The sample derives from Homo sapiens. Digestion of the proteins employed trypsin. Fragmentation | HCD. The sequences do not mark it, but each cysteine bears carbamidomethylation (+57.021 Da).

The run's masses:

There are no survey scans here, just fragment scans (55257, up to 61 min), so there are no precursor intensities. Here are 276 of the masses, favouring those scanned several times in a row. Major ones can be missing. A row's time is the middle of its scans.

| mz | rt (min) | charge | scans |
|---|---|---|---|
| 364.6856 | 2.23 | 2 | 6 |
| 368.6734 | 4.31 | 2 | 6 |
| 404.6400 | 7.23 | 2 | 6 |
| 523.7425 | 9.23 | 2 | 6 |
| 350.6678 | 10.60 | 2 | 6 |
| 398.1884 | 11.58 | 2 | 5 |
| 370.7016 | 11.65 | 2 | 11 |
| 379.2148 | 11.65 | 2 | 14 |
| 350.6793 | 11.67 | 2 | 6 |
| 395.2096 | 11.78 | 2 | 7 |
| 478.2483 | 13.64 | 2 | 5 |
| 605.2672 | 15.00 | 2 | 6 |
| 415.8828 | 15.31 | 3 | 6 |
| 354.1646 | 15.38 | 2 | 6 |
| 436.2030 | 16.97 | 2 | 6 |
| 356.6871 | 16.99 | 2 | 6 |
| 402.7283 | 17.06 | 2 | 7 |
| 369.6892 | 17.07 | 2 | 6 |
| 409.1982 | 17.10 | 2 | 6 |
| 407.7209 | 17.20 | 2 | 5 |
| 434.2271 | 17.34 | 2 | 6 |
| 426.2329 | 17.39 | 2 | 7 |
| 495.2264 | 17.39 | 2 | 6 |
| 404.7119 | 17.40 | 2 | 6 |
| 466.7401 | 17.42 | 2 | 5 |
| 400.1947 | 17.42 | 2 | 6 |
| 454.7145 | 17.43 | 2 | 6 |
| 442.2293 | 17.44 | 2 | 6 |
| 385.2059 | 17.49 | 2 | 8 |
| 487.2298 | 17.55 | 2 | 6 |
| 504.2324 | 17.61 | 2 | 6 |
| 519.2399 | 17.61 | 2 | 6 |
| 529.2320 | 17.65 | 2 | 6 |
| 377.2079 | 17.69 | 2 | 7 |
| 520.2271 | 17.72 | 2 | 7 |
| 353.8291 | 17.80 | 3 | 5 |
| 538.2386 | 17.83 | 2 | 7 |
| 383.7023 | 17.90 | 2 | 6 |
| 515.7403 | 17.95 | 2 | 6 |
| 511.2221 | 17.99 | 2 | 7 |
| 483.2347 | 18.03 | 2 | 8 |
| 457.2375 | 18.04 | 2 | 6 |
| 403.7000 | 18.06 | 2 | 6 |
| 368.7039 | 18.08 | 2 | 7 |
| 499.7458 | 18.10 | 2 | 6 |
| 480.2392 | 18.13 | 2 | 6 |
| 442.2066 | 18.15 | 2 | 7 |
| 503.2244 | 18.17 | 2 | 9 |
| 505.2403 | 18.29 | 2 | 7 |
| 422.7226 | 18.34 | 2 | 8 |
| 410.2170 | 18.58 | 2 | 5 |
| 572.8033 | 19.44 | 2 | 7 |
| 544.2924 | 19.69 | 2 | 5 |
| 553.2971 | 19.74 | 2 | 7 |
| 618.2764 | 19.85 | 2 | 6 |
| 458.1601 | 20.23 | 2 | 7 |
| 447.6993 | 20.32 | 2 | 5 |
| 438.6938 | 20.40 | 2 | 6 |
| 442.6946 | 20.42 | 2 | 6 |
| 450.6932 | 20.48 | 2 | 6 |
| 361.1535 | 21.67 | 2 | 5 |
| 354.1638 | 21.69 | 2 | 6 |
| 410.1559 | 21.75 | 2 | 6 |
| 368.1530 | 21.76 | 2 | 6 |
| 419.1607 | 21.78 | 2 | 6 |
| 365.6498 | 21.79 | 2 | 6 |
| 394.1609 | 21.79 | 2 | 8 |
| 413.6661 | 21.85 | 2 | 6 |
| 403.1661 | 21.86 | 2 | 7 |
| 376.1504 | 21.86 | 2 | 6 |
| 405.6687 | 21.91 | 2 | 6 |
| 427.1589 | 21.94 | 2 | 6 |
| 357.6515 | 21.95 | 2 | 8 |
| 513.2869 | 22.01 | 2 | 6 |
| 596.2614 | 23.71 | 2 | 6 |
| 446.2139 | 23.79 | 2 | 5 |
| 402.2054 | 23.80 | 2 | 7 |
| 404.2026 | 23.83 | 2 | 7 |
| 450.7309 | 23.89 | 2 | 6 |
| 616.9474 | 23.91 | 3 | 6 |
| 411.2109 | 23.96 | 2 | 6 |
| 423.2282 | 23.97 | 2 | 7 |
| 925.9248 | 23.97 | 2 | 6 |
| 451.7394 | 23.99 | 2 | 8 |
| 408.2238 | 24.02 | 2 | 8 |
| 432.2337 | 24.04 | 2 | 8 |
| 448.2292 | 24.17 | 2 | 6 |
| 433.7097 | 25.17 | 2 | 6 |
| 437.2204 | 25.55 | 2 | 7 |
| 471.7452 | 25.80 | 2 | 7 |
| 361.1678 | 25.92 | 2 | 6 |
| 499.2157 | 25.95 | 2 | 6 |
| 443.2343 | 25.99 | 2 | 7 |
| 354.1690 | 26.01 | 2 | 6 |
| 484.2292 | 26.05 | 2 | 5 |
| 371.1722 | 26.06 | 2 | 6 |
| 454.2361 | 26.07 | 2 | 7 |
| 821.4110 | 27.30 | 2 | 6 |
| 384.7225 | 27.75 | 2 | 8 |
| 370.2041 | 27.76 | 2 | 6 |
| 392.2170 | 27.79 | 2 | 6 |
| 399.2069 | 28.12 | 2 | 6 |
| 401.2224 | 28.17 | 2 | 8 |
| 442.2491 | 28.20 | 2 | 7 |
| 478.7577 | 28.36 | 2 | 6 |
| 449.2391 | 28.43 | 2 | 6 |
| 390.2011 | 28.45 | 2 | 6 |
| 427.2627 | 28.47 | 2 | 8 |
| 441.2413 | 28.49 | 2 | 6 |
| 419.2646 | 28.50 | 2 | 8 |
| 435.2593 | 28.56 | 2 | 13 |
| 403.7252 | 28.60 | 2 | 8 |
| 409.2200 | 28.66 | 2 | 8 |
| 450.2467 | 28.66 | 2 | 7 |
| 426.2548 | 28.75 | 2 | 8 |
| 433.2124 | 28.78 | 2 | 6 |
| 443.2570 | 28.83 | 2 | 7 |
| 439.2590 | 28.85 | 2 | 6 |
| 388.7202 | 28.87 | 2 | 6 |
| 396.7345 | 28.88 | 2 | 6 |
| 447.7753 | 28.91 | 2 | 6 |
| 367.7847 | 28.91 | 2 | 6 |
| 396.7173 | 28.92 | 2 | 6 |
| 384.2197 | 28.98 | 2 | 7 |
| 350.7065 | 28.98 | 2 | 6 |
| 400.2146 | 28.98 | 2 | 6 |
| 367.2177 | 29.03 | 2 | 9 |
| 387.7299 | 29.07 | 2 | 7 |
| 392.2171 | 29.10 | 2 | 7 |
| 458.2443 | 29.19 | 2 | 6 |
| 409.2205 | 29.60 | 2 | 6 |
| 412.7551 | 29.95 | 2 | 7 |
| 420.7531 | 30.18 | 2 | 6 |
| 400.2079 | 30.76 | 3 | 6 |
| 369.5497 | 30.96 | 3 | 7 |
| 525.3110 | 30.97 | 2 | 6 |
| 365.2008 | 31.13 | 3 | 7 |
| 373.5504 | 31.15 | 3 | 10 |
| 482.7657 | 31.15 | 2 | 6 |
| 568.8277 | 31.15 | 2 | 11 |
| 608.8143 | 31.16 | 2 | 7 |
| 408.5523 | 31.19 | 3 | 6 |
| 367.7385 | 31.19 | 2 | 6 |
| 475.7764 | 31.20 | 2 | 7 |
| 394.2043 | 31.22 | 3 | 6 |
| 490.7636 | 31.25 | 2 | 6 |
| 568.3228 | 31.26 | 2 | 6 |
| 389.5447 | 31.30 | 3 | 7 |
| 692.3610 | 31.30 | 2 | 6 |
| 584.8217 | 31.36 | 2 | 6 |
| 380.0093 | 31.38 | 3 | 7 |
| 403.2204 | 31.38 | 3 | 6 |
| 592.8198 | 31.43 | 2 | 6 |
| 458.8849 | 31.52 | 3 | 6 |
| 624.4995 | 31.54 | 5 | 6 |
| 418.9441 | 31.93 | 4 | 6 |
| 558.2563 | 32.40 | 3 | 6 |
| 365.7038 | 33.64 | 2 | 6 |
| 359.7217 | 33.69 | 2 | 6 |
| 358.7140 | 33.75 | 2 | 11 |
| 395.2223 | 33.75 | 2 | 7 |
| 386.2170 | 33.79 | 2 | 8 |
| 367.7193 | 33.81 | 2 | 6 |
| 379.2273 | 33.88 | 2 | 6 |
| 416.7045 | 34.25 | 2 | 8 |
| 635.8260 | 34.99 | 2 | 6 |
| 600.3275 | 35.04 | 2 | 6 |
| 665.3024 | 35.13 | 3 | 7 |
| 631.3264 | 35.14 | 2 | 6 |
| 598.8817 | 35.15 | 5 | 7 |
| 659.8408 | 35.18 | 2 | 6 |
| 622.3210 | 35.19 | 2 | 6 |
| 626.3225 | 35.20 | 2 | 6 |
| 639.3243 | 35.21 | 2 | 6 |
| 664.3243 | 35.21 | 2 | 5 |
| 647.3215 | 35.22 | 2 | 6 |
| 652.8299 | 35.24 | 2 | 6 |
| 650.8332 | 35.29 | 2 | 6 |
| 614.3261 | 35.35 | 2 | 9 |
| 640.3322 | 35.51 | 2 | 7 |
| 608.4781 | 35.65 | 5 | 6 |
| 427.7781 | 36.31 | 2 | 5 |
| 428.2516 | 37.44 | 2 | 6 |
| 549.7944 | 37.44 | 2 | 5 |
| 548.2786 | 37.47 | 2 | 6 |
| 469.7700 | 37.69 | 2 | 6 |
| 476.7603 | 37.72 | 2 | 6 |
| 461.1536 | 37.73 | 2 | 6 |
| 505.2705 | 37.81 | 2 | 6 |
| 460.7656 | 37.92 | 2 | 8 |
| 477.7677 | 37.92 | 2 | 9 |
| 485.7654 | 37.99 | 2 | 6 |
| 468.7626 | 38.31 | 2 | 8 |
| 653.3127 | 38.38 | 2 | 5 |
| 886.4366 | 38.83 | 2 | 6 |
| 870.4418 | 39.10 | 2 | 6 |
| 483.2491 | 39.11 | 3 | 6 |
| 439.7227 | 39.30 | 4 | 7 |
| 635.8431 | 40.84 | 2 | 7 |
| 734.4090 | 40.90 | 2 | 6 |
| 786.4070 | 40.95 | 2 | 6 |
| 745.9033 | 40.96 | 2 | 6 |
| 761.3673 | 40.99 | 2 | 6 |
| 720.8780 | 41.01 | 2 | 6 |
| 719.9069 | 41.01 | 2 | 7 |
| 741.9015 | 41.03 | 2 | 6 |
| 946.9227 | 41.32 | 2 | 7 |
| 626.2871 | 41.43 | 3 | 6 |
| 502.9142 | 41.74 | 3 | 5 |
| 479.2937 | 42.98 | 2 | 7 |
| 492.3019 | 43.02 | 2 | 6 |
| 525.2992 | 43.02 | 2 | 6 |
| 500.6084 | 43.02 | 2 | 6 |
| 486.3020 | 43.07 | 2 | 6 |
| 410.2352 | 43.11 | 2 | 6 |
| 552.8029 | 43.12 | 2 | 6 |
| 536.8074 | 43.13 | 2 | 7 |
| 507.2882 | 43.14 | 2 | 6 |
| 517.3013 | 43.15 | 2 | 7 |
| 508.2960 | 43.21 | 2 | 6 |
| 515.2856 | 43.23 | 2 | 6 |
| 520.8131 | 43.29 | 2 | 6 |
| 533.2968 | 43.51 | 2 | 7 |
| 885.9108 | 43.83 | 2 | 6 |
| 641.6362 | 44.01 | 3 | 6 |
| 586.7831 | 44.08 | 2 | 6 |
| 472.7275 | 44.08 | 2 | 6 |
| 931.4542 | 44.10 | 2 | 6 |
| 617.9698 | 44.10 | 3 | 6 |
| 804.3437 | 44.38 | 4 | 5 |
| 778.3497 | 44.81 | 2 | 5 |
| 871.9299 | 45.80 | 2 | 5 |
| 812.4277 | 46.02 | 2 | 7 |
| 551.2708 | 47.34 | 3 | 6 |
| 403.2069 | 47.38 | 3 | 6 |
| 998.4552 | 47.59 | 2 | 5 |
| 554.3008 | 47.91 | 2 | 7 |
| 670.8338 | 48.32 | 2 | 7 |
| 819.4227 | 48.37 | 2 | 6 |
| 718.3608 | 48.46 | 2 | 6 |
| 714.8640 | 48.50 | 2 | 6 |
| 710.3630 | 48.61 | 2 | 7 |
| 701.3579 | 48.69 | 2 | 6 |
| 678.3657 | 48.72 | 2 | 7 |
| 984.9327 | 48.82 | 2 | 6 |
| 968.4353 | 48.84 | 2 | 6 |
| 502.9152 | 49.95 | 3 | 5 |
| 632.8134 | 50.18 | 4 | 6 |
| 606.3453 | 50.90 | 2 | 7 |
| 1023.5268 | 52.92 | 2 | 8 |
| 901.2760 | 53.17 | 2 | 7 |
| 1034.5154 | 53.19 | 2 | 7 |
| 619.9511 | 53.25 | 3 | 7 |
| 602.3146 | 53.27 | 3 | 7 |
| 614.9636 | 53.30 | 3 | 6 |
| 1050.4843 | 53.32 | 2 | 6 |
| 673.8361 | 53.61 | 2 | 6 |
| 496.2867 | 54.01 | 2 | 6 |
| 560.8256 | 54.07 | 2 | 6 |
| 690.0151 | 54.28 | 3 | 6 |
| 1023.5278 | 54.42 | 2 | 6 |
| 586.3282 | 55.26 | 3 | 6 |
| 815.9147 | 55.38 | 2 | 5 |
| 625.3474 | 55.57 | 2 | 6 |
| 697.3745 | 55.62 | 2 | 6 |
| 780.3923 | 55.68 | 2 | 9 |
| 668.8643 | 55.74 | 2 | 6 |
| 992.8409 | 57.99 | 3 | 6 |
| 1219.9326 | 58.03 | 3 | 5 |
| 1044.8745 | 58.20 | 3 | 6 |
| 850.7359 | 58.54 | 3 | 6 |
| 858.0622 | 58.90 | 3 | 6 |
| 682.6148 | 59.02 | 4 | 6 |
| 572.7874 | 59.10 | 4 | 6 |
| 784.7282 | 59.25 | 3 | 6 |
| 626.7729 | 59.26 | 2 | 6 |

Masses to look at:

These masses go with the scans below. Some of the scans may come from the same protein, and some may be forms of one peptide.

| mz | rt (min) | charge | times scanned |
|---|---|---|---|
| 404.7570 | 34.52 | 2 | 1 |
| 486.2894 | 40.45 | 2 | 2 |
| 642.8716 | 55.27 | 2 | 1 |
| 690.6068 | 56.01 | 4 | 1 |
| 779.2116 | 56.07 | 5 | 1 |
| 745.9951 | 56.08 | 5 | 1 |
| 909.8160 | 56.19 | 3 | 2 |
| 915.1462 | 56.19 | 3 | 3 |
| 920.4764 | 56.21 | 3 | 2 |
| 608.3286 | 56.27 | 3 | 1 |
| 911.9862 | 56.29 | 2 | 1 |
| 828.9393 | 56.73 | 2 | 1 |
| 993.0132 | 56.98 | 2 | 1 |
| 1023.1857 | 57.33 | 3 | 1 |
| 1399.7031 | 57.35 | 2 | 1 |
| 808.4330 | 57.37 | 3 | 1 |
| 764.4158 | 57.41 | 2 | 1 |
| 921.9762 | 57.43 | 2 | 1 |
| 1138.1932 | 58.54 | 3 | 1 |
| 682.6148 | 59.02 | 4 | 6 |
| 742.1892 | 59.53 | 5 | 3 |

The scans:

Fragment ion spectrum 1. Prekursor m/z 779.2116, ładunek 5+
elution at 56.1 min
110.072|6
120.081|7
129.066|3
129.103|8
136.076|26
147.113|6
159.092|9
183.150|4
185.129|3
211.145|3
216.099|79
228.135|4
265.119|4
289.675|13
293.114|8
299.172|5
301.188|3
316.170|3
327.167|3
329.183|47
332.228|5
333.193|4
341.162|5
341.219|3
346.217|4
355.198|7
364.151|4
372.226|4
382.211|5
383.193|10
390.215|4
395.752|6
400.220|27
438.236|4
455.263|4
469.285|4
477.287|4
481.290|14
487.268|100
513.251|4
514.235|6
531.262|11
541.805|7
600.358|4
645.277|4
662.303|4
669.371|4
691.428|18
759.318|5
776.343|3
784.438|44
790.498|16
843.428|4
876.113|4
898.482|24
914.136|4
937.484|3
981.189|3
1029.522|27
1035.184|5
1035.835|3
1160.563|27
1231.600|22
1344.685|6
Marked peaks:
- 147.113: y1
- 332.228: y3
- 469.285: y4
- 669.371: y6
- 843.428: y17^2
- 876.113: y25^3
- 937.484: y27^3
- 481.290: b5
- 289.675: b6^2
- 691.428: b7
- 346.217: b7^2
- 790.498: b8
- 395.752: b8^2
- 477.287: b9^2
- 541.805: b10^2
- 898.482: b25^3
- 129.103: y1-18
- 228.135: AGV internal
- 299.172: VGAA internal
- 364.151: YEA internal
- 110.072: H immonium
- 120.081: F immonium
- 136.076: Y immonium
- 159.092: W immonium
ID: RPAGVPLVYEALSWQHGVFVGAAMRSEATAAAEHKGK (90%)

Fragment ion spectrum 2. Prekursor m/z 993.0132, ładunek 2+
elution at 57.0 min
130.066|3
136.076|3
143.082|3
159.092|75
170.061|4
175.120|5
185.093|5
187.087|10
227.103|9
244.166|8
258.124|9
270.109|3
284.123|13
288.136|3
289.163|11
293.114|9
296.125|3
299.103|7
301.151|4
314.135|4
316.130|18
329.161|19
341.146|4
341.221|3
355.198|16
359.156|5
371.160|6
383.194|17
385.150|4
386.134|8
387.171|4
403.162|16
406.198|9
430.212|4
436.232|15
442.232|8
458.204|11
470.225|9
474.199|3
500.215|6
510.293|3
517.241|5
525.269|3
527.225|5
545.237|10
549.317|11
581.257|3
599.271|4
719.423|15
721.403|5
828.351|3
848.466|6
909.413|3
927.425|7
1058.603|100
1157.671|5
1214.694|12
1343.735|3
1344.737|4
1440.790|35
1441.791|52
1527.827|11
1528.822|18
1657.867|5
Marked peaks:
- 175.120: y1
- 289.163: y3
- 436.232: y4
- 549.317: y5
- 719.423: y7
- 848.466: y8
- 1058.603: y10
- 1157.671: y11
- 1214.694: y12
- 1343.735: y13
- 1440.790: y14
- 1527.827: y15
- 143.082: b2
- 329.161: b3
- 458.204: b4
- 545.237: b5
- 828.351: b8
- 927.425: b9
- 527.225: b5-18
- 909.413: b9-18
- 430.212: a4
- 517.241: a5
- 185.093: SP internal
- 227.103: PE internal
- 258.124: AW internal
- 284.123: PEG internal
- 288.136: WE-28 internal
- 296.125: ESP-18 internal
- 314.135: ESP internal
- 316.130: WE internal
- 371.160: SPEG internal
- 383.194: PEGV internal
- 385.150: WES-18 internal
- 403.162: WES internal
- 474.199: AWES internal
- 500.215: WESP internal
- 510.293: PIEGI internal
- 159.092: W immonium
- 1344.737: y13 iso1
- 1441.791: y14 iso1
- 1528.822: y15 iso1
ID: AAWESPEGVPIEGIIFGGR (99%)

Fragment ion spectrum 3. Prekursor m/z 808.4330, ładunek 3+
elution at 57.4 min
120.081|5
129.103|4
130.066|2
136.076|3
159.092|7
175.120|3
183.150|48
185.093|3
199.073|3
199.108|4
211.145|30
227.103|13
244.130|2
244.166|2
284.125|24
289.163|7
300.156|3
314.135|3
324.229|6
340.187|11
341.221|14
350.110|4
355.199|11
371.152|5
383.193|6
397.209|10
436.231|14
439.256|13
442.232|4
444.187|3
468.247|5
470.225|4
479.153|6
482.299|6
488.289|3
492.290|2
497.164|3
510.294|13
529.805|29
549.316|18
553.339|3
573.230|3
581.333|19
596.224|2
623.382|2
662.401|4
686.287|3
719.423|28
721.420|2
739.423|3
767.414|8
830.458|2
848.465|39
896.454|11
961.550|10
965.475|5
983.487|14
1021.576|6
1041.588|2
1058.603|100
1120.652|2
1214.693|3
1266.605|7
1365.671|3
Against scan 2, the neutral mass is about 438.27 Da heavier. The peaks in common include that scan's y1, y3, y4, y5, y7, y8, y10 and y12. Moved by the same mass: that scan's b2 to 581.333 (b6 here), b3 to 767.414 (b7 here), b4 to 896.454 (b8 here), b5 to 983.487 (b9 here), b8 to 1266.605 (b12 here).
Marked peaks:
- 175.120: y1
- 289.163: y3
- 436.231: y4
- 549.316: y5
- 662.401: y6
- 719.423: y7
- 848.465: y8
- 961.550: y9
- 1058.603: y10
- 529.805: y10^2
- 1214.693: y12
- 211.145: b2
- 324.229: b3
- 439.256: b4
- 510.294: b5
- 581.333: b6
- 767.414: b7
- 896.454: b8
- 983.487: b9
- 1266.605: b12
- 1365.671: b13
- 830.458: y8-18
- 965.475: b9-18
- 183.150: a2
- 482.299: a5
- 553.339: a6
- 185.093: SP internal
- 199.108: PE-28 internal
- 227.103: PE internal
- 284.125: PEG internal
- 300.156: IDA internal
- 314.135: ESP internal
- 340.187: PIE internal
- 383.193: PEGV internal
- 397.209: PIEG internal
- 444.187: DAAW internal
- 623.382: PIEGII internal
- 120.081: F immonium
- 159.092: W immonium
ID: PIIDAAWESPEGVPIEGIIFGGR (99%)

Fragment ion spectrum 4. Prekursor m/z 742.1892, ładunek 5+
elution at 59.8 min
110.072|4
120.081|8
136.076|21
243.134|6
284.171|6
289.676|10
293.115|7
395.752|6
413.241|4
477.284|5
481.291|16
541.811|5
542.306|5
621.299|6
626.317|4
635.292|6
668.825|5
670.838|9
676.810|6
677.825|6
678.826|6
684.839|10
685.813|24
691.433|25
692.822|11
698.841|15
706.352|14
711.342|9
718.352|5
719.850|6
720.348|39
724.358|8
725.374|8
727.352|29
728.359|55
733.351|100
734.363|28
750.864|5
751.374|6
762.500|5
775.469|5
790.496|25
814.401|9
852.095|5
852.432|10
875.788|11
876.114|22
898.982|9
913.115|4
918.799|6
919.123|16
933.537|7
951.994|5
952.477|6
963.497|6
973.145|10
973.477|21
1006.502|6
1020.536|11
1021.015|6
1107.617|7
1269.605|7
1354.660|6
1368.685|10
Relative to scan 1, the neutral mass is about 185.11 Da lighter. Shared peaks include that scan's b5, b6^2, b7, b8, b8^2, b9^2 and b10^2. Moved by the same mass, divided by the ion's charge: scan 1's y4 to 284.171 (y2 here), y17^2 to 750.864 (y15^2 here), y25^3 to 814.401 (y23^3 here), y27^3 to 875.788 (y25^3 here).
Marked peaks:
- 284.171: y2
- 626.317: y6
- 243.134: y7^3
- 750.864: y15^2
- 951.994: y19^2
- 814.401: y23^3
- 852.095: y24^3
- 875.788: y25^3
- 918.799: y26^3
- 973.145: y27^3
- 481.291: b5
- 289.676: b6^2
- 691.433: b7
- 790.496: b8
- 395.752: b8^2
- 477.284: b9^2
- 541.811: b10^2
- 1354.660: y13-18
- 677.825: y13-18^2
- 1368.685: y26-18^2
- 762.500: a8
- 110.072: H immonium
- 120.081: F immonium
- 136.076: Y immonium
- 852.432: y24^3 iso1
- 973.477: y27^3 iso1
ID: RPAGVPLVYEALSWQHGVFVGAAMRSEATAAAEHK (90%)

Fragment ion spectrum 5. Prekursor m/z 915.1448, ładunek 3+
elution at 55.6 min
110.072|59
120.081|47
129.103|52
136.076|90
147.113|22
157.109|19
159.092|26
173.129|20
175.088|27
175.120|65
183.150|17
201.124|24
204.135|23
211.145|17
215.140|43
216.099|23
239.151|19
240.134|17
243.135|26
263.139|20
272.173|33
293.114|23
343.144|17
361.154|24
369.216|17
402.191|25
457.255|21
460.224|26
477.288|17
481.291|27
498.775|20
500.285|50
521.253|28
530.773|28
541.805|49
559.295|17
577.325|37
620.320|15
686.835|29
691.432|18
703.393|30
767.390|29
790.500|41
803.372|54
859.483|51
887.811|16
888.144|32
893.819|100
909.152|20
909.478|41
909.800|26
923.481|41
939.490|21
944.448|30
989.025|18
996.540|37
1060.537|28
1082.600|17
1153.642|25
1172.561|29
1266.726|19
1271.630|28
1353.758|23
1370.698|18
Compared with scan 4, the neutral mass is about 963.50 Da lighter. Recurring here: scan 4's b5, b7, b8, b9^2 and b10^2.
Marked peaks:
- 175.120: y1
- 521.253: y5
- 620.320: y6
- 767.390: y7
- 923.481: y9
- 1060.537: y10
- 530.773: y10^2
- 481.291: b5
- 691.432: b7
- 790.500: b8
- 477.288: b9^2
- 1082.600: b10
- 541.805: b10^2
- 1153.642: b11
- 577.325: b11^2
- 1266.726: b12
- 1353.758: b13
- 939.490: b17^2
- 989.025: b18^2
- 157.109: y1-18
- 457.255: y5-64
- 703.393: y7-64
- 859.483: y9-64
- 996.540: y10-64
- 498.775: y10-64^2
- 893.819: precursor-64^3
- 909.478: precursor-17^3
- 173.129: LS-28 internal
- 183.150: PL-28 internal
- 201.124: LS internal
- 211.145: PL internal
- 263.139: VY internal
- 293.114: YE internal
- 110.072: H immonium
- 120.081: F immonium
- 136.076: Y immonium
- 159.092: W immonium
ID: RPAGVPLVYEALSW[Oxidation]QHGVFVGAAM[Oxidation]R (75%) / none of these (25%)

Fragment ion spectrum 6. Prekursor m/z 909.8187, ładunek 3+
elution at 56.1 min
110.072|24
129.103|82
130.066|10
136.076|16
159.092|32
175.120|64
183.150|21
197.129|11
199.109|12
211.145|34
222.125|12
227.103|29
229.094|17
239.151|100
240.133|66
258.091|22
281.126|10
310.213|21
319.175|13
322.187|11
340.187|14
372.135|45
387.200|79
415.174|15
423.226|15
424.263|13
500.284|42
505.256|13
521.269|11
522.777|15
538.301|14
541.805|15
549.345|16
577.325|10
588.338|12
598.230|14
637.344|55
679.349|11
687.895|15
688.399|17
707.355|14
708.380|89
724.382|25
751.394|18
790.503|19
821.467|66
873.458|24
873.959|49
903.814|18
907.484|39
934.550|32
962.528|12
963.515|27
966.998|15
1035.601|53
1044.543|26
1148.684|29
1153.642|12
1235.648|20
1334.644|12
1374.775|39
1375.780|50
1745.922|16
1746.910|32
Marked peaks:
- 175.120: y1
- 505.256: y5
- 751.394: y7
- 907.484: y9
- 1044.543: y10
- 522.777: y10^2
- 790.503: b8
- 541.805: b10^2
- 1153.642: b11
- 577.325: b11^2
- 903.814: precursor-18^3
- 110.072: H immonium
- 136.076: Y immonium
- 159.092: W immonium
ID: RPAGVPLVYEALSW[Oxidation]QHGVFVGAAMR (35%) / none of these (65%)

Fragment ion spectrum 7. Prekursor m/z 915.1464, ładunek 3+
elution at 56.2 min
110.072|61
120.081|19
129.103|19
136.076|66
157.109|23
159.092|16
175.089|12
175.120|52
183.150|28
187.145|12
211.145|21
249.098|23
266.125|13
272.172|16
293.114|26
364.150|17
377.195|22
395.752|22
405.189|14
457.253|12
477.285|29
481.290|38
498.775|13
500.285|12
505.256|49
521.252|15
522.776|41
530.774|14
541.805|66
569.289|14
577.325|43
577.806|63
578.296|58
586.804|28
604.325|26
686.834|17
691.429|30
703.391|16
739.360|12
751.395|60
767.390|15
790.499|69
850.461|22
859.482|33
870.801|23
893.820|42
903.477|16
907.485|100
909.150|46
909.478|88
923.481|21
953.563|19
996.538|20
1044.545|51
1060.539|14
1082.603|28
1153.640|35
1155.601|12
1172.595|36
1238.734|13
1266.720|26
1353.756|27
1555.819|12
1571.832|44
Against scan 4, the neutral mass is about 963.49 Da lighter. The peaks in common include that scan's b5, b7, b8, b8^2, b9^2 and b10^2.
Marked peaks:
- 175.120: y1
- 377.195: y3
- 505.256: y5
- 604.325: y6
- 751.395: y7
- 850.461: y8
- 907.485: y9
- 1044.545: y10
- 522.776: y10^2
- 1172.595: y11
- 586.804: y11^2
- 739.360: y13^2
- 481.290: b5
- 691.429: b7
- 790.499: b8
- 395.752: b8^2
- 953.563: b9
- 477.285: b9^2
- 1082.603: b10
- 541.805: b10^2
- 1153.640: b11
- 577.325: b11^2
- 1266.720: b12
- 1353.756: b13
- 1571.832: b14
- 157.109: y1-18
- 578.296: y11-17^2
- 1238.734: a12
- 909.150: precursor-18^3
- 909.478: precursor-17^3
- 183.150: PL-28 internal
- 211.145: PL internal
- 266.125: QH internal
- 293.114: YE internal
- 364.150: YEA internal
- 110.072: H immonium
- 120.081: F immonium
- 136.076: Y immonium
- 159.092: W immonium
ID: RPAGVPLVYEALSW[Dioxidation]QHGVFVGAAMR (90%)

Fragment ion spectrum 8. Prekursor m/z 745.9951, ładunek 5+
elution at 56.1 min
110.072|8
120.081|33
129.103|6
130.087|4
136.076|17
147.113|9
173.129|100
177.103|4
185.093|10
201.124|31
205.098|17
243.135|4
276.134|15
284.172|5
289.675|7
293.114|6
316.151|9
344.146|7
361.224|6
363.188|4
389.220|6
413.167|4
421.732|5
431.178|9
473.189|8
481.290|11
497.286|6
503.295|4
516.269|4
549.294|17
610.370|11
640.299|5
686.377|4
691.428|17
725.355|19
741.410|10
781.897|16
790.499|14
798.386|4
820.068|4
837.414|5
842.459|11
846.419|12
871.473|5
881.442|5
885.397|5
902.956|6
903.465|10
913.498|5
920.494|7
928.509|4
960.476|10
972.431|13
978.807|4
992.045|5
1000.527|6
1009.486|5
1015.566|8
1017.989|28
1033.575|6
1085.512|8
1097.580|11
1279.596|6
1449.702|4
Marked peaks:
- 147.113: y1
- 284.172: y2
- 481.290: b5
- 289.675: b6^2
- 691.428: b7
- 790.499: b8
- 129.103: y1-18
- 130.087: y1-17
- 110.072: H immonium
- 120.081: F immonium
- 136.076: Y immonium
ID: RPAGVPLVYEALSWQHGVFVGAAM[Oxidation]RSEATAAAEHK via the M+3 peak (30%) / RPAGVPLVYEALSW[Oxidation]QHGVFVGAAMRSEATAAAEHK via the M+3 peak (20%) / RPAGVPLVYEALSWQH[Oxidation]GVFVGAAMRSEATAAAEHK via the M+3 peak (5%) / none of these (45%)

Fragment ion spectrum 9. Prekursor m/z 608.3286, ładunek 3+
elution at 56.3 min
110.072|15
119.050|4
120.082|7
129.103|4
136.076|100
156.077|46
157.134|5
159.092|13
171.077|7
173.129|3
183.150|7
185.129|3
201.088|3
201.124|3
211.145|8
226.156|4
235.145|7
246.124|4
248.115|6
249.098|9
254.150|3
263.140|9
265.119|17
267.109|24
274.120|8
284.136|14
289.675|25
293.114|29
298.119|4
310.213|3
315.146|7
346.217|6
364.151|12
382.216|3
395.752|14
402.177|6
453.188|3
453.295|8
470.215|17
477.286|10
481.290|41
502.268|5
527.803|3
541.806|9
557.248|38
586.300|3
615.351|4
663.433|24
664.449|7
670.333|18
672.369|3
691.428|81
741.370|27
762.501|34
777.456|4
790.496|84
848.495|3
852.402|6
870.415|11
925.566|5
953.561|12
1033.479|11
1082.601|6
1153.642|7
Against scan 4, the neutral mass is about 1883.95 Da lighter. Shared peaks include scan 4's b5, b6^2, b7, b8, b8^2, b9^2 and b10^2.
Marked peaks:
- 156.077: y1
- 284.136: y2
- 470.215: y3
- 557.248: y4
- 670.333: y5
- 741.370: y6
- 870.415: y7
- 1033.479: y8
- 481.290: b5
- 289.675: b6^2
- 691.428: b7
- 346.217: b7^2
- 790.496: b8
- 395.752: b8^2
- 953.561: b9
- 477.286: b9^2
- 1082.601: b10
- 541.806: b10^2
- 1153.642: b11
- 267.109: y2-17
- 453.188: y3-17
- 852.402: y7-18
- 453.295: a5
- 663.433: a7
- 762.501: a8
- 925.566: a9
- 157.134: AL-28 internal
- 173.129: LS-28 internal
- 183.150: PL-28 internal
- 185.129: AL internal
- 201.088: EA internal
- 201.124: LS internal
- 211.145: PL internal
- 235.145: VY-28 internal
- 246.124: SW-28 internal
- 254.150: GVP internal
- 263.140: VY internal
- 265.119: YE-28 internal
- 274.120: SW internal
- 293.114: YE internal
- 310.213: VPL internal
- 315.146: WQ internal
- 364.151: YEA internal
- 402.177: SWQ internal
- 110.072: H immonium
- 136.076: Y immonium
- 159.092: W immonium
ID: RPAGVPLVYEALSWQH (99%)

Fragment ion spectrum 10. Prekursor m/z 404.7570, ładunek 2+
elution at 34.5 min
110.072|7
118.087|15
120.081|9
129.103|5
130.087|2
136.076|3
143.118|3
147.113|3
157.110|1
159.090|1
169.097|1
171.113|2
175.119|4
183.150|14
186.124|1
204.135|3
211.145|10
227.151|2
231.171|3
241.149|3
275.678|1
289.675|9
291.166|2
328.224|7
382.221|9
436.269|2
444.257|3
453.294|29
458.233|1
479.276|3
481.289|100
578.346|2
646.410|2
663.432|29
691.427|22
Against scan 9, the neutral mass is about 1014.46 Da lighter. Shared peaks include that scan's b5, b6^2 and b7.
Marked peaks:
- 118.087: y1
- 231.171: y2
- 328.224: y3
- 382.221: b4
- 481.289: b5
- 241.149: b5^2
- 578.346: b6
- 289.675: b6^2
- 691.427: b7
- 453.294: a5
- 663.432: a7
- 169.097: PA internal
- 183.150: PL-28 internal
- 211.145: PL internal
ID: RPAGVPLV (95%)

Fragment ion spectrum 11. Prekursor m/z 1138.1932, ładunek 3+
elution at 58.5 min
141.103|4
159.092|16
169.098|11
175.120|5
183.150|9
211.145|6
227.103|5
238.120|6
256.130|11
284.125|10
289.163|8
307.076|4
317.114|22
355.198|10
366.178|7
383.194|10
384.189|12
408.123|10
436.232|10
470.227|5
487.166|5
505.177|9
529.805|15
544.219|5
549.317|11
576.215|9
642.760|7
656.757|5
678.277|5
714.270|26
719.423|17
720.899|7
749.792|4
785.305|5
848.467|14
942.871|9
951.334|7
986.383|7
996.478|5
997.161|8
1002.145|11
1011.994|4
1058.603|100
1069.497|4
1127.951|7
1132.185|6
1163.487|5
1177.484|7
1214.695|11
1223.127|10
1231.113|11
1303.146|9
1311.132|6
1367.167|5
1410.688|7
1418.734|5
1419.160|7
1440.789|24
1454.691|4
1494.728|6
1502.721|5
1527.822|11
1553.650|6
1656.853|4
Against scan 3, the neutral mass is about 989.28 Da heavier. Shared peaks include that scan's y3, y4, y5, y7, y8, y10, y10^2 and y12.
Marked peaks:
- 175.120: y1
- 289.163: y3
- 436.232: y4
- 549.317: y5
- 719.423: y7
- 848.467: y8
- 1058.603: y10
- 529.805: y10^2
- 1214.695: y12
- 1440.789: y14
- 720.899: y14^2
- 1527.822: y15
- 1656.853: y16
- 1069.497: y20^2
- 1231.113: y23^2
- 1311.132: y24^2
- 1502.721: y28^2
- 1002.145: y28^3
- 1132.185: precursor-18^3
- 141.103: PA-28 internal
- 169.098: PA internal
- 183.150: PI-28 internal
- 211.145: PI internal
- 227.103: PE internal
- 238.120: PAS-18 internal
- 256.130: PAS internal
- 284.125: PEG internal
- 383.194: PEGV internal
- 384.189: PASQ internal
- 544.219: PASQC internal
- 159.092: W immonium
ID: FCTPASQCPIIDAAWESPEGVPIEGIIFGGR plus a calcium ion in place of two protons (+37.947 Da), site not determined (90%)

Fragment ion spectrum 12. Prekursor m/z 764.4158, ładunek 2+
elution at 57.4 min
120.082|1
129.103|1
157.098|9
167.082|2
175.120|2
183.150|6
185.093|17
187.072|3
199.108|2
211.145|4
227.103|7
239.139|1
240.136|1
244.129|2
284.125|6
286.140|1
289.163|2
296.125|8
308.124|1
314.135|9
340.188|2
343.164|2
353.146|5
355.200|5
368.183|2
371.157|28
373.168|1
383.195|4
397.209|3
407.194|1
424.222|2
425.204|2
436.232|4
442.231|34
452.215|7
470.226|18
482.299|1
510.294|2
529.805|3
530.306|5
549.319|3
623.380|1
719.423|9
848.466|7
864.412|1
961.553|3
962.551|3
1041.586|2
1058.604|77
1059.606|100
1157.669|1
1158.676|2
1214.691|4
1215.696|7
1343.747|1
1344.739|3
Compared with scan 2, the neutral mass is about 457.19 Da lighter. The peaks in common include that scan's y4, y5, y7, y8, y10, y11, y12 and y13. Shifted by that mass: that scan's b8 to 371.157 (b4 here), b9 to 470.226 (b5 here).
Marked peaks:
- 175.120: y1
- 289.163: y3
- 436.232: y4
- 549.319: y5
- 719.423: y7
- 848.466: y8
- 961.553: y9
- 1058.604: y10
- 529.805: y10^2
- 1157.669: y11
- 1214.691: y12
- 1343.747: y13
- 185.093: b2
- 314.135: b3
- 371.157: b4
- 470.226: b5
- 167.082: b2-18
- 296.125: b3-18
- 353.146: b4-18
- 452.215: b5-18
- 157.098: a2
- 286.140: a3
- 343.164: a4
- 442.231: a5
- 183.150: PI-28 internal
- 187.072: EG internal
- 199.108: PE-28 internal
- 211.145: PI internal
- 227.103: PE internal
- 284.125: PEG internal
- 340.188: PIE internal
- 383.195: PEGV internal
- 397.209: PIEG internal
- 510.294: PIEGI internal
- 623.380: PIEGII internal
- 120.082: F immonium
- 962.551: y9 iso1
- 1059.606: y10 iso1
ID: SPEGVPIEGIIFGGR (99%)

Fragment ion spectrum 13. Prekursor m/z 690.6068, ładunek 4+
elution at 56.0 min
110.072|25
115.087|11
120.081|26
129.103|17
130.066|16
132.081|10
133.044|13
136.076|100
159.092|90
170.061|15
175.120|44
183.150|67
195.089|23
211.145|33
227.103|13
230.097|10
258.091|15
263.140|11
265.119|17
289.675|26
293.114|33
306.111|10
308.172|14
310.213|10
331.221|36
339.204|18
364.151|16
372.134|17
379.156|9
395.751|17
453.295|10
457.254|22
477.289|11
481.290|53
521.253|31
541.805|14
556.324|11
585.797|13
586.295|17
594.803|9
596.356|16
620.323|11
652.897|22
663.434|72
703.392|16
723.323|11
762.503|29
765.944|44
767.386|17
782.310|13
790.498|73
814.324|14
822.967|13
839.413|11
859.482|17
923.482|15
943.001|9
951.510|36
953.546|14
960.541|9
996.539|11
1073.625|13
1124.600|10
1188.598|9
Marked peaks:
- 175.120: y1
- 521.253: y5
- 620.323: y6
- 767.386: y7
- 923.482: y9
- 1188.598: y11
- 594.803: y11^2
- 839.413: y15^2
- 481.290: b5
- 289.675: b6^2
- 790.498: b8
- 395.751: b8^2
- 541.805: b10^2
- 457.254: y5-64
- 556.324: y6-64
- 703.392: y7-64
- 859.482: y9-64
- 996.539: y10-64
- 1124.600: y11-64
- 586.295: y11-17^2
- 308.172: b3-17
- 453.295: a5
- 762.503: a8
- 183.150: PL-28 internal
- 195.089: HG internal
- 211.145: PL internal
- 263.140: VY internal
- 265.119: YE-28 internal
- 293.114: YE internal
- 306.111: SW[Dioxidation] internal
- 310.213: VPL internal
- 364.151: YEA internal
- 110.072: H immonium
- 120.081: F immonium
- 136.076: Y immonium
- 159.092: W immonium
ID: RPAGVPLVYEALSW[Dioxidation]QHGVFVGAAM[Oxidation]R (35%) / none of these (65%)

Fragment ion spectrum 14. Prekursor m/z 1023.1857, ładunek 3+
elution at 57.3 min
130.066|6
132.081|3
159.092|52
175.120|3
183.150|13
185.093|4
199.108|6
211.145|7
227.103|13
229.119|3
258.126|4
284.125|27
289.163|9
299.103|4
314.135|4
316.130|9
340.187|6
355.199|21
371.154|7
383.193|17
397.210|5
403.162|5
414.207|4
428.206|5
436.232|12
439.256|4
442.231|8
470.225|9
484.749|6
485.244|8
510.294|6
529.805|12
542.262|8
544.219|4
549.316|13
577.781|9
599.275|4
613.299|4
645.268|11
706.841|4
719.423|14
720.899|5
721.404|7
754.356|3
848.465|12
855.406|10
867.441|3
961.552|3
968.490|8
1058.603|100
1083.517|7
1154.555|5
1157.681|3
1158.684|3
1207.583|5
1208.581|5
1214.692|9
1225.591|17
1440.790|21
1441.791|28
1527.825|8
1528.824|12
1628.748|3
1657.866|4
Compared with scan 3, the neutral mass is about 644.26 Da heavier. The peaks in common include that scan's y4, y5, y7, y8, y9, y10, y10^2 and y12. Moved by the same mass: scan 3's b2 to 855.406 (b8 here), b3 to 968.490 (b9 here), b4 to 1083.517 (b10 here), b5 to 1154.555 (b11 here), b6 to 1225.591 (b12 here).
Marked peaks:
- 175.120: y1
- 289.163: y3
- 436.232: y4
- 549.316: y5
- 719.423: y7
- 848.465: y8
- 961.552: y9
- 1058.603: y10
- 529.805: y10^2
- 1157.681: y11
- 1214.692: y12
- 1440.790: y14
- 720.899: y14^2
- 1527.825: y15
- 199.108: b2
- 645.268: b6
- 855.406: b8
- 968.490: b9
- 1083.517: b10
- 1154.555: b11
- 1225.591: b12
- 1207.583: b12-18
- 183.150: PI-28 internal
- 185.093: SP internal
- 211.145: PI internal
- 227.103: PE internal
- 229.119: ID internal
- 258.126: AW internal
- 284.125: PEG internal
- 314.135: ESP internal
- 316.130: WE internal
- 340.187: PIE internal
- 371.154: SPEG internal
- 383.193: PEGV internal
- 397.210: PIEG internal
- 403.162: WES internal
- 439.256: PIID internal
- 510.294: PIIDA internal
- 544.219: PASQC internal
- 159.092: W immonium
- 721.404: y14^2 iso1
- 1158.684: y11 iso1
- 1208.581: b12-18 iso1
- 1441.791: y14 iso1
- 1528.824: y15 iso1
ID: TPASQCPIIDAAWESPEGVPIEGIIFGGR (98%)

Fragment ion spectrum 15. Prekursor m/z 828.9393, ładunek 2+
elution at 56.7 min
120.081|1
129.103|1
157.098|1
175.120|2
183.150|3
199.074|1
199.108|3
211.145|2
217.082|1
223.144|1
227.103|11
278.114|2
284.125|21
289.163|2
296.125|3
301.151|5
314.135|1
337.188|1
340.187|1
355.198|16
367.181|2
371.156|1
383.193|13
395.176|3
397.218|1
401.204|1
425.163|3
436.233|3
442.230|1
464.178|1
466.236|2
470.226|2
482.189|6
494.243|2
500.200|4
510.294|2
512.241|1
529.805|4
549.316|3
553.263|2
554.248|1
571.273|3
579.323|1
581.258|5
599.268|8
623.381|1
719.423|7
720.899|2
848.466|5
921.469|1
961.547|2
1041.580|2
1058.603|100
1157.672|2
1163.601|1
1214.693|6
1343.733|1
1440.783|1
Against scan 12, this peptide measures about 129.05 Da heavier. Shared peaks include scan 12's y7, y8, y9, y10, y10^2, y11, y12 and y13. Moved by the same mass: that scan's b2 to 314.135 (b3 here), b4 to 500.200 (b5 here), b5 to 599.268 (b6 here).
Marked peaks:
- 175.120: y1
- 289.163: y3
- 436.233: y4
- 549.316: y5
- 719.423: y7
- 848.466: y8
- 961.547: y9
- 1058.603: y10
- 529.805: y10^2
- 1157.672: y11
- 1214.693: y12
- 1343.733: y13
- 1440.783: y14
- 720.899: y14^2
- 217.082: b2
- 314.135: b3
- 500.200: b5
- 599.268: b6
- 1041.580: y10-17
- 199.074: b2-18
- 296.125: b3-18
- 425.163: b4-18
- 482.189: b5-18
- 581.258: b6-18
- 571.273: a6
- 129.103: GV-28 internal
- 157.098: GV internal
- 183.150: PI-28 internal
- 199.108: PE-28 internal
- 211.145: PI internal
- 227.103: PE internal
- 284.125: PEG internal
- 340.187: PIE internal
- 371.156: SPEG internal
- 383.193: PEGV internal
- 510.294: PIEGI internal
- 623.381: PIEGII internal
- 120.081: F immonium
ID: ESPEGVPIEGIIFGGR (99%)

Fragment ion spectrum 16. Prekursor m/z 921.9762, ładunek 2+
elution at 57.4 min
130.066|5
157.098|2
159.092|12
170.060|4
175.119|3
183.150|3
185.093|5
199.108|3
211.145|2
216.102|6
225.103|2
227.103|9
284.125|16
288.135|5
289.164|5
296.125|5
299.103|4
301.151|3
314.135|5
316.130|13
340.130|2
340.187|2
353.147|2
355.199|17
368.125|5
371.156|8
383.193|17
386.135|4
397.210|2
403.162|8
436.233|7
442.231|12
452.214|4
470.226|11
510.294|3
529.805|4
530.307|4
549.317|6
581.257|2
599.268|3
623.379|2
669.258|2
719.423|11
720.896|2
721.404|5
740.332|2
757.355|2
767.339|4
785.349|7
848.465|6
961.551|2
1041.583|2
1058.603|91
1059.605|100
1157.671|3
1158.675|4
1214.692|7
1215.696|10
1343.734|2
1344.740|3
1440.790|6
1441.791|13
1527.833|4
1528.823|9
Compared with scan 2, the neutral mass is about 142.07 Da lighter. Recurring here: scan 2's y7, y8, y10, y11, y12, y13, y14 and y15. Shifted by that mass: that scan's b4 to 316.130 (b2 here), b5 to 403.162 (b3 here), b9 to 785.349 (b7 here).
Marked peaks:
- 175.119: y1
- 289.164: y3
- 436.233: y4
- 549.317: y5
- 719.423: y7
- 848.465: y8
- 961.551: y9
- 1058.603: y10
- 529.805: y10^2
- 1157.671: y11
- 1214.692: y12
- 1343.734: y13
- 1440.790: y14
- 720.896: y14^2
- 1527.833: y15
- 316.130: b2
- 403.162: b3
- 785.349: b7
- 1041.583: y10-17
- 767.339: b7-18
- 288.135: a2
- 757.355: a7
- 284.125: PEG internal
- 296.125: ESP-18 internal
- 314.135: ESP internal
- 340.187: PIE internal
- 371.156: SPEG internal
- 383.193: PEGV internal
- 397.210: PIEG internal
- 510.294: PIEGI internal
- 623.379: PIEGII internal
- 159.092: W immonium
- 530.307: y10^2 iso1
- 1059.605: y10 iso1
- 1158.675: y11 iso1
ID: WESPEGVPIEGIIFGGR (99%)

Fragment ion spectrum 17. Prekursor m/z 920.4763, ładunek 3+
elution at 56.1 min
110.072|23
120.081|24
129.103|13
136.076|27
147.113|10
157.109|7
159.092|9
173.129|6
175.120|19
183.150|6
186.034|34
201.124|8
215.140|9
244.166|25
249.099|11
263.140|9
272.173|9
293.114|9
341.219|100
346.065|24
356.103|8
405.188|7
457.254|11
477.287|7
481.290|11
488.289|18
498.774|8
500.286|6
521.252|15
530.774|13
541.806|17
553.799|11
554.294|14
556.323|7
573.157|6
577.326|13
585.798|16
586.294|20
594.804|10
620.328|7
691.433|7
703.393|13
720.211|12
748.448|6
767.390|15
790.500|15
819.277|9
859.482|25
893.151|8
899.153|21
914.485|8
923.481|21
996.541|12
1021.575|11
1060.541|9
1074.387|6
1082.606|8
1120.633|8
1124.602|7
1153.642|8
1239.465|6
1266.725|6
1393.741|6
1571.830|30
Relative to scan 7, the neutral mass is about 15.99 Da heavier. Shared peaks include scan 7's b9^2, b10, b10^2, b11, b11^2, b12, b14 and y1. Moved by the same mass: that scan's y5 to 521.252, y6 to 620.328, y7 to 767.390, y9 to 923.481, y10 to 1060.541.
Marked peaks:
- 175.120: y1
- 521.252: y5
- 620.328: y6
- 767.390: y7
- 923.481: y9
- 1060.541: y10
- 530.774: y10^2
- 594.804: y11^2
- 481.290: b5
- 691.433: b7
- 790.500: b8
- 477.287: b9^2
- 1082.606: b10
- 541.806: b10^2
- 1153.642: b11
- 577.326: b11^2
- 1266.725: b12
- 1571.830: b14
- 157.109: y1-18
- 457.254: y5-64
- 556.323: y6-64
- 703.393: y7-64
- 859.482: y9-64
- 996.541: y10-64
- 498.774: y10-64^2
- 1124.602: y11-64
- 586.294: y11-17^2
- 110.072: H immonium
- 120.081: F immonium
- 136.076: Y immonium
- 159.092: W immonium
ID: RPAGVPLVYEALSW[Dioxidation]QHGVFVGAAM[Oxidation]R (85%) / none of these (15%)

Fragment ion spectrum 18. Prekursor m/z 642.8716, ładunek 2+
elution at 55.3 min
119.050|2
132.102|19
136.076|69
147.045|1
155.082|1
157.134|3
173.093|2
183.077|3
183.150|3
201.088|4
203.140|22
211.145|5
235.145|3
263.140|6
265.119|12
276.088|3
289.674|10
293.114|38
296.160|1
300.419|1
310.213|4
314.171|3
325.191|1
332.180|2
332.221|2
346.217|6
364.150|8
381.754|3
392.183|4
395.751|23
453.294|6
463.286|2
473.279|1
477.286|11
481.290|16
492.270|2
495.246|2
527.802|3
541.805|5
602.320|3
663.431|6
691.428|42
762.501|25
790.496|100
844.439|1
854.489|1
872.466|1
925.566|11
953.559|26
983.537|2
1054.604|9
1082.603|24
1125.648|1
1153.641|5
Relative to scan 10, the neutral mass is about 476.23 Da heavier. The peaks in common include that scan's b5, b6^2 and b7.
Marked peaks:
- 132.102: y1
- 203.140: y2
- 332.180: y3
- 495.246: y4
- 481.290: b5
- 289.674: b6^2
- 691.428: b7
- 346.217: b7^2
- 790.496: b8
- 395.751: b8^2
- 953.559: b9
- 477.286: b9^2
- 1082.603: b10
- 541.805: b10^2
- 1153.641: b11
- 314.171: y3-18
- 453.294: a5
- 663.431: a7
- 762.501: a8
- 925.566: a9
- 1054.604: a10
- 1125.648: a11
- 173.093: EA-28 internal
- 183.077: EA-18 internal
- 183.150: PL-28 internal
- 201.088: EA internal
- 211.145: PL internal
- 235.145: VY-28 internal
- 263.140: VY internal
- 265.119: YE-28 internal
- 293.114: YE internal
- 310.213: VPL internal
- 364.150: YEA internal
- 392.183: VYE internal
- 473.279: PLVY internal
- 602.320: PLVYE internal
- 136.076: Y immonium
ID: RPAGVPLVYEAL (99%)

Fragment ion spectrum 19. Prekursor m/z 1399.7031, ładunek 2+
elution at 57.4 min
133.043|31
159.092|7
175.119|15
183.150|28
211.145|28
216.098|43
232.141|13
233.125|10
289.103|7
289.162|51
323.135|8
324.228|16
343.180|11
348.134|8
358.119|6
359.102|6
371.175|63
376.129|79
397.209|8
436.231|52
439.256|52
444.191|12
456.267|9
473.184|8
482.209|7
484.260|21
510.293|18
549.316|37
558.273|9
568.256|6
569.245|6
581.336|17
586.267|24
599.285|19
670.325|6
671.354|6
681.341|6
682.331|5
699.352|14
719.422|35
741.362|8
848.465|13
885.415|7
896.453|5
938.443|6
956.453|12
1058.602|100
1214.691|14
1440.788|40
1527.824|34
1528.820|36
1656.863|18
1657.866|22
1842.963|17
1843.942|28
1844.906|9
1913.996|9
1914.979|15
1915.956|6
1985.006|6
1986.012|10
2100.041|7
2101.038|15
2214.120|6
Relative to scan 14, the neutral mass is about 269.14 Da lighter. Shared peaks include that scan's y4, y5, y7, y8, y10, y12, y14 and y15. Moved by the same mass: that scan's b6 to 376.129 (b3 here), b8 to 586.267 (b5 here), b9 to 699.352 (b6 here), b11 to 885.415 (b8 here), b12 to 956.453 (b9 here).
Marked peaks:
- 175.119: y1
- 232.141: y2
- 289.162: y3
- 436.231: y4
- 549.316: y5
- 719.422: y7
- 848.465: y8
- 1058.602: y10
- 1214.691: y12
- 1440.788: y14
- 1527.824: y15
- 1656.863: y16
- 1913.996: y18
- 1985.006: y19
- 2100.041: y20
- 216.098: b2
- 376.129: b3
- 473.184: b4
- 586.267: b5
- 699.352: b6
- 885.415: b8
- 956.453: b9
- 358.119: b3-18
- 359.102: b3-17
- 568.256: b5-18
- 569.245: b5-17
- 681.341: b6-18
- 682.331: b6-17
- 938.443: b9-18
- 348.134: a3
- 558.273: a5
- 671.354: a6
- 183.150: PI-28 internal
- 211.145: PI internal
- 324.228: PII internal
- 371.175: CPI internal
- 397.209: PIEG internal
- 439.256: PIID internal
- 444.191: DAAW internal
- 484.260: CPII internal
- 510.293: PIIDA internal
- 133.043: C(cam) immonium
- 159.092: W immonium
- 1528.820: y15 iso1
- 1657.866: y16 iso1
- 1986.012: y19 iso1
- 2101.038: y20 iso1
ID: SQCPIIDAAWESPEGVPIEGIIFGGR (99%)

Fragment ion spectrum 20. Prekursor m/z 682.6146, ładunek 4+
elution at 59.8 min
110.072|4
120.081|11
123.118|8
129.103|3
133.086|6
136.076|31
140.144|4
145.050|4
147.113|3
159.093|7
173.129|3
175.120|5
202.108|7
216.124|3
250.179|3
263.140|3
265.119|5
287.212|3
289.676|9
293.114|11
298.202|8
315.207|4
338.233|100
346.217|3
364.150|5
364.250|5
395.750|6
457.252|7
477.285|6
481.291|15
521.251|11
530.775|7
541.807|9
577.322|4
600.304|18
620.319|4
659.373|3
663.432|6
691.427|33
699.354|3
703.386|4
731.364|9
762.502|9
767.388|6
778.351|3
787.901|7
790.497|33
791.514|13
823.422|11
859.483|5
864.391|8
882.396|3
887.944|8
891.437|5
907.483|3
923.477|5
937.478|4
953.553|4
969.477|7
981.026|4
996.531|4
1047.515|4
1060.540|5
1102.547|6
Against scan 17, this peptide measures about 31.98 Da lighter. Shared peaks include scan 17's b11^2, y1, y5, y6, y7, y9, y10 and y10^2.
Marked peaks:
- 175.120: y1
- 521.251: y5
- 620.319: y6
- 767.388: y7
- 923.477: y9
- 1060.540: y10
- 530.775: y10^2
- 731.364: y13^2
- 787.901: y14^2
- 823.422: y15^2
- 887.944: y16^2
- 969.477: y17^2
- 481.291: b5
- 289.676: b6^2
- 691.427: b7
- 346.217: b7^2
- 790.497: b8
- 395.750: b8^2
- 953.553: b9
- 477.285: b9^2
- 541.807: b10^2
- 577.322: b11^2
- 981.026: b18^2
- 703.386: b19^3
- 457.252: y5-64
- 859.483: y9-64
- 937.478: y17-64^2
- 663.432: a7
- 762.502: a8
- 263.140: VY internal
- 265.119: YE-28 internal
- 293.114: YE internal
- 364.150: YEA internal
- 110.072: H immonium
- 120.081: F immonium
- 136.076: Y immonium
- 159.093: W immonium
ID: RPAGVPLVYEALSWQHGVFVGAAM[Oxidation]R (99%)

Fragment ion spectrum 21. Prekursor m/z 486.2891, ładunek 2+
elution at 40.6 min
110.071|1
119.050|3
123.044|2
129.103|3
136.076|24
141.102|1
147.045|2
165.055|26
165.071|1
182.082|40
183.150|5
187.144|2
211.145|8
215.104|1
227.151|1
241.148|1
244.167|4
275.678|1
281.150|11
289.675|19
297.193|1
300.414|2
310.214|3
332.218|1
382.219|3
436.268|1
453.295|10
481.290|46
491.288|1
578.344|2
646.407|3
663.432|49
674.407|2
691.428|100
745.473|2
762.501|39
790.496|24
Against scan 10, the neutral mass is about 163.06 Da heavier. Shared peaks include scan 10's b4, b5, b5^2, b6, b6^2 and b7. Shifted by that mass: scan 10's y1 to 281.150 (y2 here), y3 to 491.288 (y4 here).
Marked peaks:
- 182.082: y1
- 281.150: y2
- 491.288: y4
- 382.219: b4
- 481.290: b5
- 241.148: b5^2
- 578.344: b6
- 289.675: b6^2
- 691.428: b7
- 790.496: b8
- 674.407: b7-17
- 453.295: a5
- 663.432: a7
- 762.501: a8
- 183.150: PL-28 internal
- 211.145: PL internal
- 310.214: VPL internal
- 136.076: Y immonium
ID: RPAGVPLVY (99%)

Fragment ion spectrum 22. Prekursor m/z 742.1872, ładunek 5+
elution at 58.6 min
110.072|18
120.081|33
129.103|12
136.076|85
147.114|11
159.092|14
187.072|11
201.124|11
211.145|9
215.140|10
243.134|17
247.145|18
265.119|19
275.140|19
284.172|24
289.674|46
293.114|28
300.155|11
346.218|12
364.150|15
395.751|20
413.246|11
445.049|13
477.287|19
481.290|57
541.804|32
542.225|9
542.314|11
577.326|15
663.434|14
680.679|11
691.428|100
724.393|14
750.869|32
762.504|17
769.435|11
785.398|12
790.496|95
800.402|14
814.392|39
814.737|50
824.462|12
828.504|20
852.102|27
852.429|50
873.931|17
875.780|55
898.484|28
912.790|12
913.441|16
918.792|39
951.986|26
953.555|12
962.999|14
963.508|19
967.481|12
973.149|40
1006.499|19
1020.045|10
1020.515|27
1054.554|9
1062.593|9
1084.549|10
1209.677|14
The same precursor as scan 4. Recurring here: that scan's y7^3, y15^2, y19^2, y23^3, y24^3, y25^3, y26^3 and y27^3.
Marked peaks:
- 147.114: y1
- 284.172: y2
- 243.134: y7^3
- 750.869: y15^2
- 800.402: y16^2
- 873.931: y17^2
- 951.986: y19^2
- 1020.515: y20^2
- 680.679: y20^3
- 1084.549: y21^2
- 785.398: y22^3
- 814.392: y23^3
- 852.102: y24^3
- 875.780: y25^3
- 918.792: y26^3
- 973.149: y27^3
- 481.290: b5
- 289.674: b6^2
- 691.428: b7
- 346.218: b7^2
- 790.496: b8
- 395.751: b8^2
- 953.555: b9
- 477.287: b9^2
- 541.804: b10^2
- 577.326: b11^2
- 1054.554: b19^2
- 898.484: b25^3
- 129.103: y1-18
- 663.434: a7
- 762.504: a8
- 201.124: LS internal
- 211.145: PL internal
- 247.145: VF internal
- 265.119: YE-28 internal
- 293.114: YE internal
- 364.150: YEA internal
- 110.072: H immonium
- 120.081: F immonium
- 136.076: Y immonium
- 159.092: W immonium
- 852.429: y24^3 iso1
ID: RPAGVPLVYEALSWQHGVFVGAAMRSEATAAAEHK (99%)

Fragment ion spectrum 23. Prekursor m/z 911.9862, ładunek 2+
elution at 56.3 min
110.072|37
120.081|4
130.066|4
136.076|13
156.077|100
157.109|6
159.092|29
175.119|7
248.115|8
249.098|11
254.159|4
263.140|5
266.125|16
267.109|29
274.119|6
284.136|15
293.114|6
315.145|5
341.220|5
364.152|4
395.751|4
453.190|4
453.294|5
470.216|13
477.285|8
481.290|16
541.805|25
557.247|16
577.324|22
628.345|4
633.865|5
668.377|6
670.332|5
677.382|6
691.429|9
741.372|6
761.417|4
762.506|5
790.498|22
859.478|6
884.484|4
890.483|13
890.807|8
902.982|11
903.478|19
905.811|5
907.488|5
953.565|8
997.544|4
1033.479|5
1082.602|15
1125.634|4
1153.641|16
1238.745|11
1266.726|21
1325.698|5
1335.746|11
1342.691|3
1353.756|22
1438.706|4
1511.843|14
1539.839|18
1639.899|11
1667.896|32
Same neutral mass as scan 9, at another charge and at about the same time. Recurring here: that scan's b11, y1, y2, y3, y4, y5, y6 and y8.
Marked peaks:
- 156.077: y1
- 284.136: y2
- 470.216: y3
- 557.247: y4
- 670.332: y5
- 741.372: y6
- 1033.479: y8
- 1342.691: y11
- 254.159: b2
- 481.290: b5
- 691.429: b7
- 790.498: b8
- 395.751: b8^2
- 953.565: b9
- 477.285: b9^2
- 1082.602: b10
- 541.805: b10^2
- 1153.641: b11
- 577.324: b11^2
- 1266.726: b12
- 633.865: b12^2
- 1353.756: b13
- 677.382: b13^2
- 1539.839: b14
- 1667.896: b15
- 266.125: y2-18
- 267.109: y2-17
- 453.190: y3-17
- 1335.746: b13-18
- 668.377: b13-18^2
- 761.417: b14-18^2
- 453.294: a5
- 762.506: a8
- 1511.843: a14
- 1639.899: a15
- 902.982: precursor-18^2
- 903.478: precursor-17^2
- 263.140: VY internal
- 274.119: SW internal
- 293.114: YE internal
- 315.145: WQ internal
- 364.152: YEA internal
- 110.072: H immonium
- 136.076: Y immonium
- 159.092: W immonium
ID: RPAGVPLVYEALSWQH (99%)

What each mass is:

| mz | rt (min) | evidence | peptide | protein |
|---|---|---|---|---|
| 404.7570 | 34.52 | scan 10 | RPAGVPLV | PCK1 |
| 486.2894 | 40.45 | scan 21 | RPAGVPLVY | PCK1 |
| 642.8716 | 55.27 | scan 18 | RPAGVPLVYEAL | PCK1 |
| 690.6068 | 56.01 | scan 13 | RPAGVPLVYEALSW[Dioxidation]QHGVFVGAAM[Oxidation]R (only a guess) | PCK1, if the peptide is right |
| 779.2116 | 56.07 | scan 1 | RPAGVPLVYEALSWQHGVFVGAAMRSEATAAAEHKGK | PCK1 |
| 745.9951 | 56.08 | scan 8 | RPAGVPLVYEALSWQHGVFVGAAM[Oxidation]RSEATAAAEHK via the M+3 peak (only a guess) | PCK1, if the peptide is right |
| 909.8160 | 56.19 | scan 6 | RPAGVPLVYEALSW[Oxidation]QHGVFVGAAMR (only a guess) | PCK1, if the peptide is right |
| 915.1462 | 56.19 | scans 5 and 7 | RPAGVPLVYEALSW[Dioxidation]QHGVFVGAAMR | PCK1 |
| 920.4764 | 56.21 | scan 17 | RPAGVPLVYEALSW[Dioxidation]QHGVFVGAAM[Oxidation]R | PCK1 |
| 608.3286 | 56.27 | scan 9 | RPAGVPLVYEALSWQH | PCK1 |
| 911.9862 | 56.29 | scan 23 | RPAGVPLVYEALSWQH | PCK1 |
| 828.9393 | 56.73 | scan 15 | ESPEGVPIEGIIFGGR | PCK1 |
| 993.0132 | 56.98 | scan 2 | AAWESPEGVPIEGIIFGGR | PCK1 |
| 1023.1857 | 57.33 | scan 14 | TPASQCPIIDAAWESPEGVPIEGIIFGGR | PCK1 |
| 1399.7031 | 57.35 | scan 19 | SQCPIIDAAWESPEGVPIEGIIFGGR | PCK1 |
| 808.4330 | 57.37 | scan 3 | PIIDAAWESPEGVPIEGIIFGGR | PCK1 |
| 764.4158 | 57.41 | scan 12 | SPEGVPIEGIIFGGR | PCK1 |
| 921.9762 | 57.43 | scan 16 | WESPEGVPIEGIIFGGR | PCK1 |
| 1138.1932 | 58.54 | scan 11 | FCTPASQCPIIDAAWESPEGVPIEGIIFGGR + a calcium ion in place of two protons (+37.947 Da) (site open) | PCK1 |
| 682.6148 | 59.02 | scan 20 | RPAGVPLVYEALSWQHGVFVGAAM[Oxidation]R | PCK1 |
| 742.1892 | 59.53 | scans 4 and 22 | RPAGVPLVYEALSWQHGVFVGAAMRSEATAAAEHK | PCK1 |

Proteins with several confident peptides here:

- Scans 1, 2, 3, 4, 7, 9, 10, 11, 12, 14, 15, 16, 17, 18, 19, 20, 21, 22 and 23: 15 peptides of Phosphoenolpyruvate carboxykinase, cytosolic [GTP] (PCK1, P35558). These scans cover residues 406-473 of its 622 residues. Scans 5, 6, 8 and 13 may belong here too.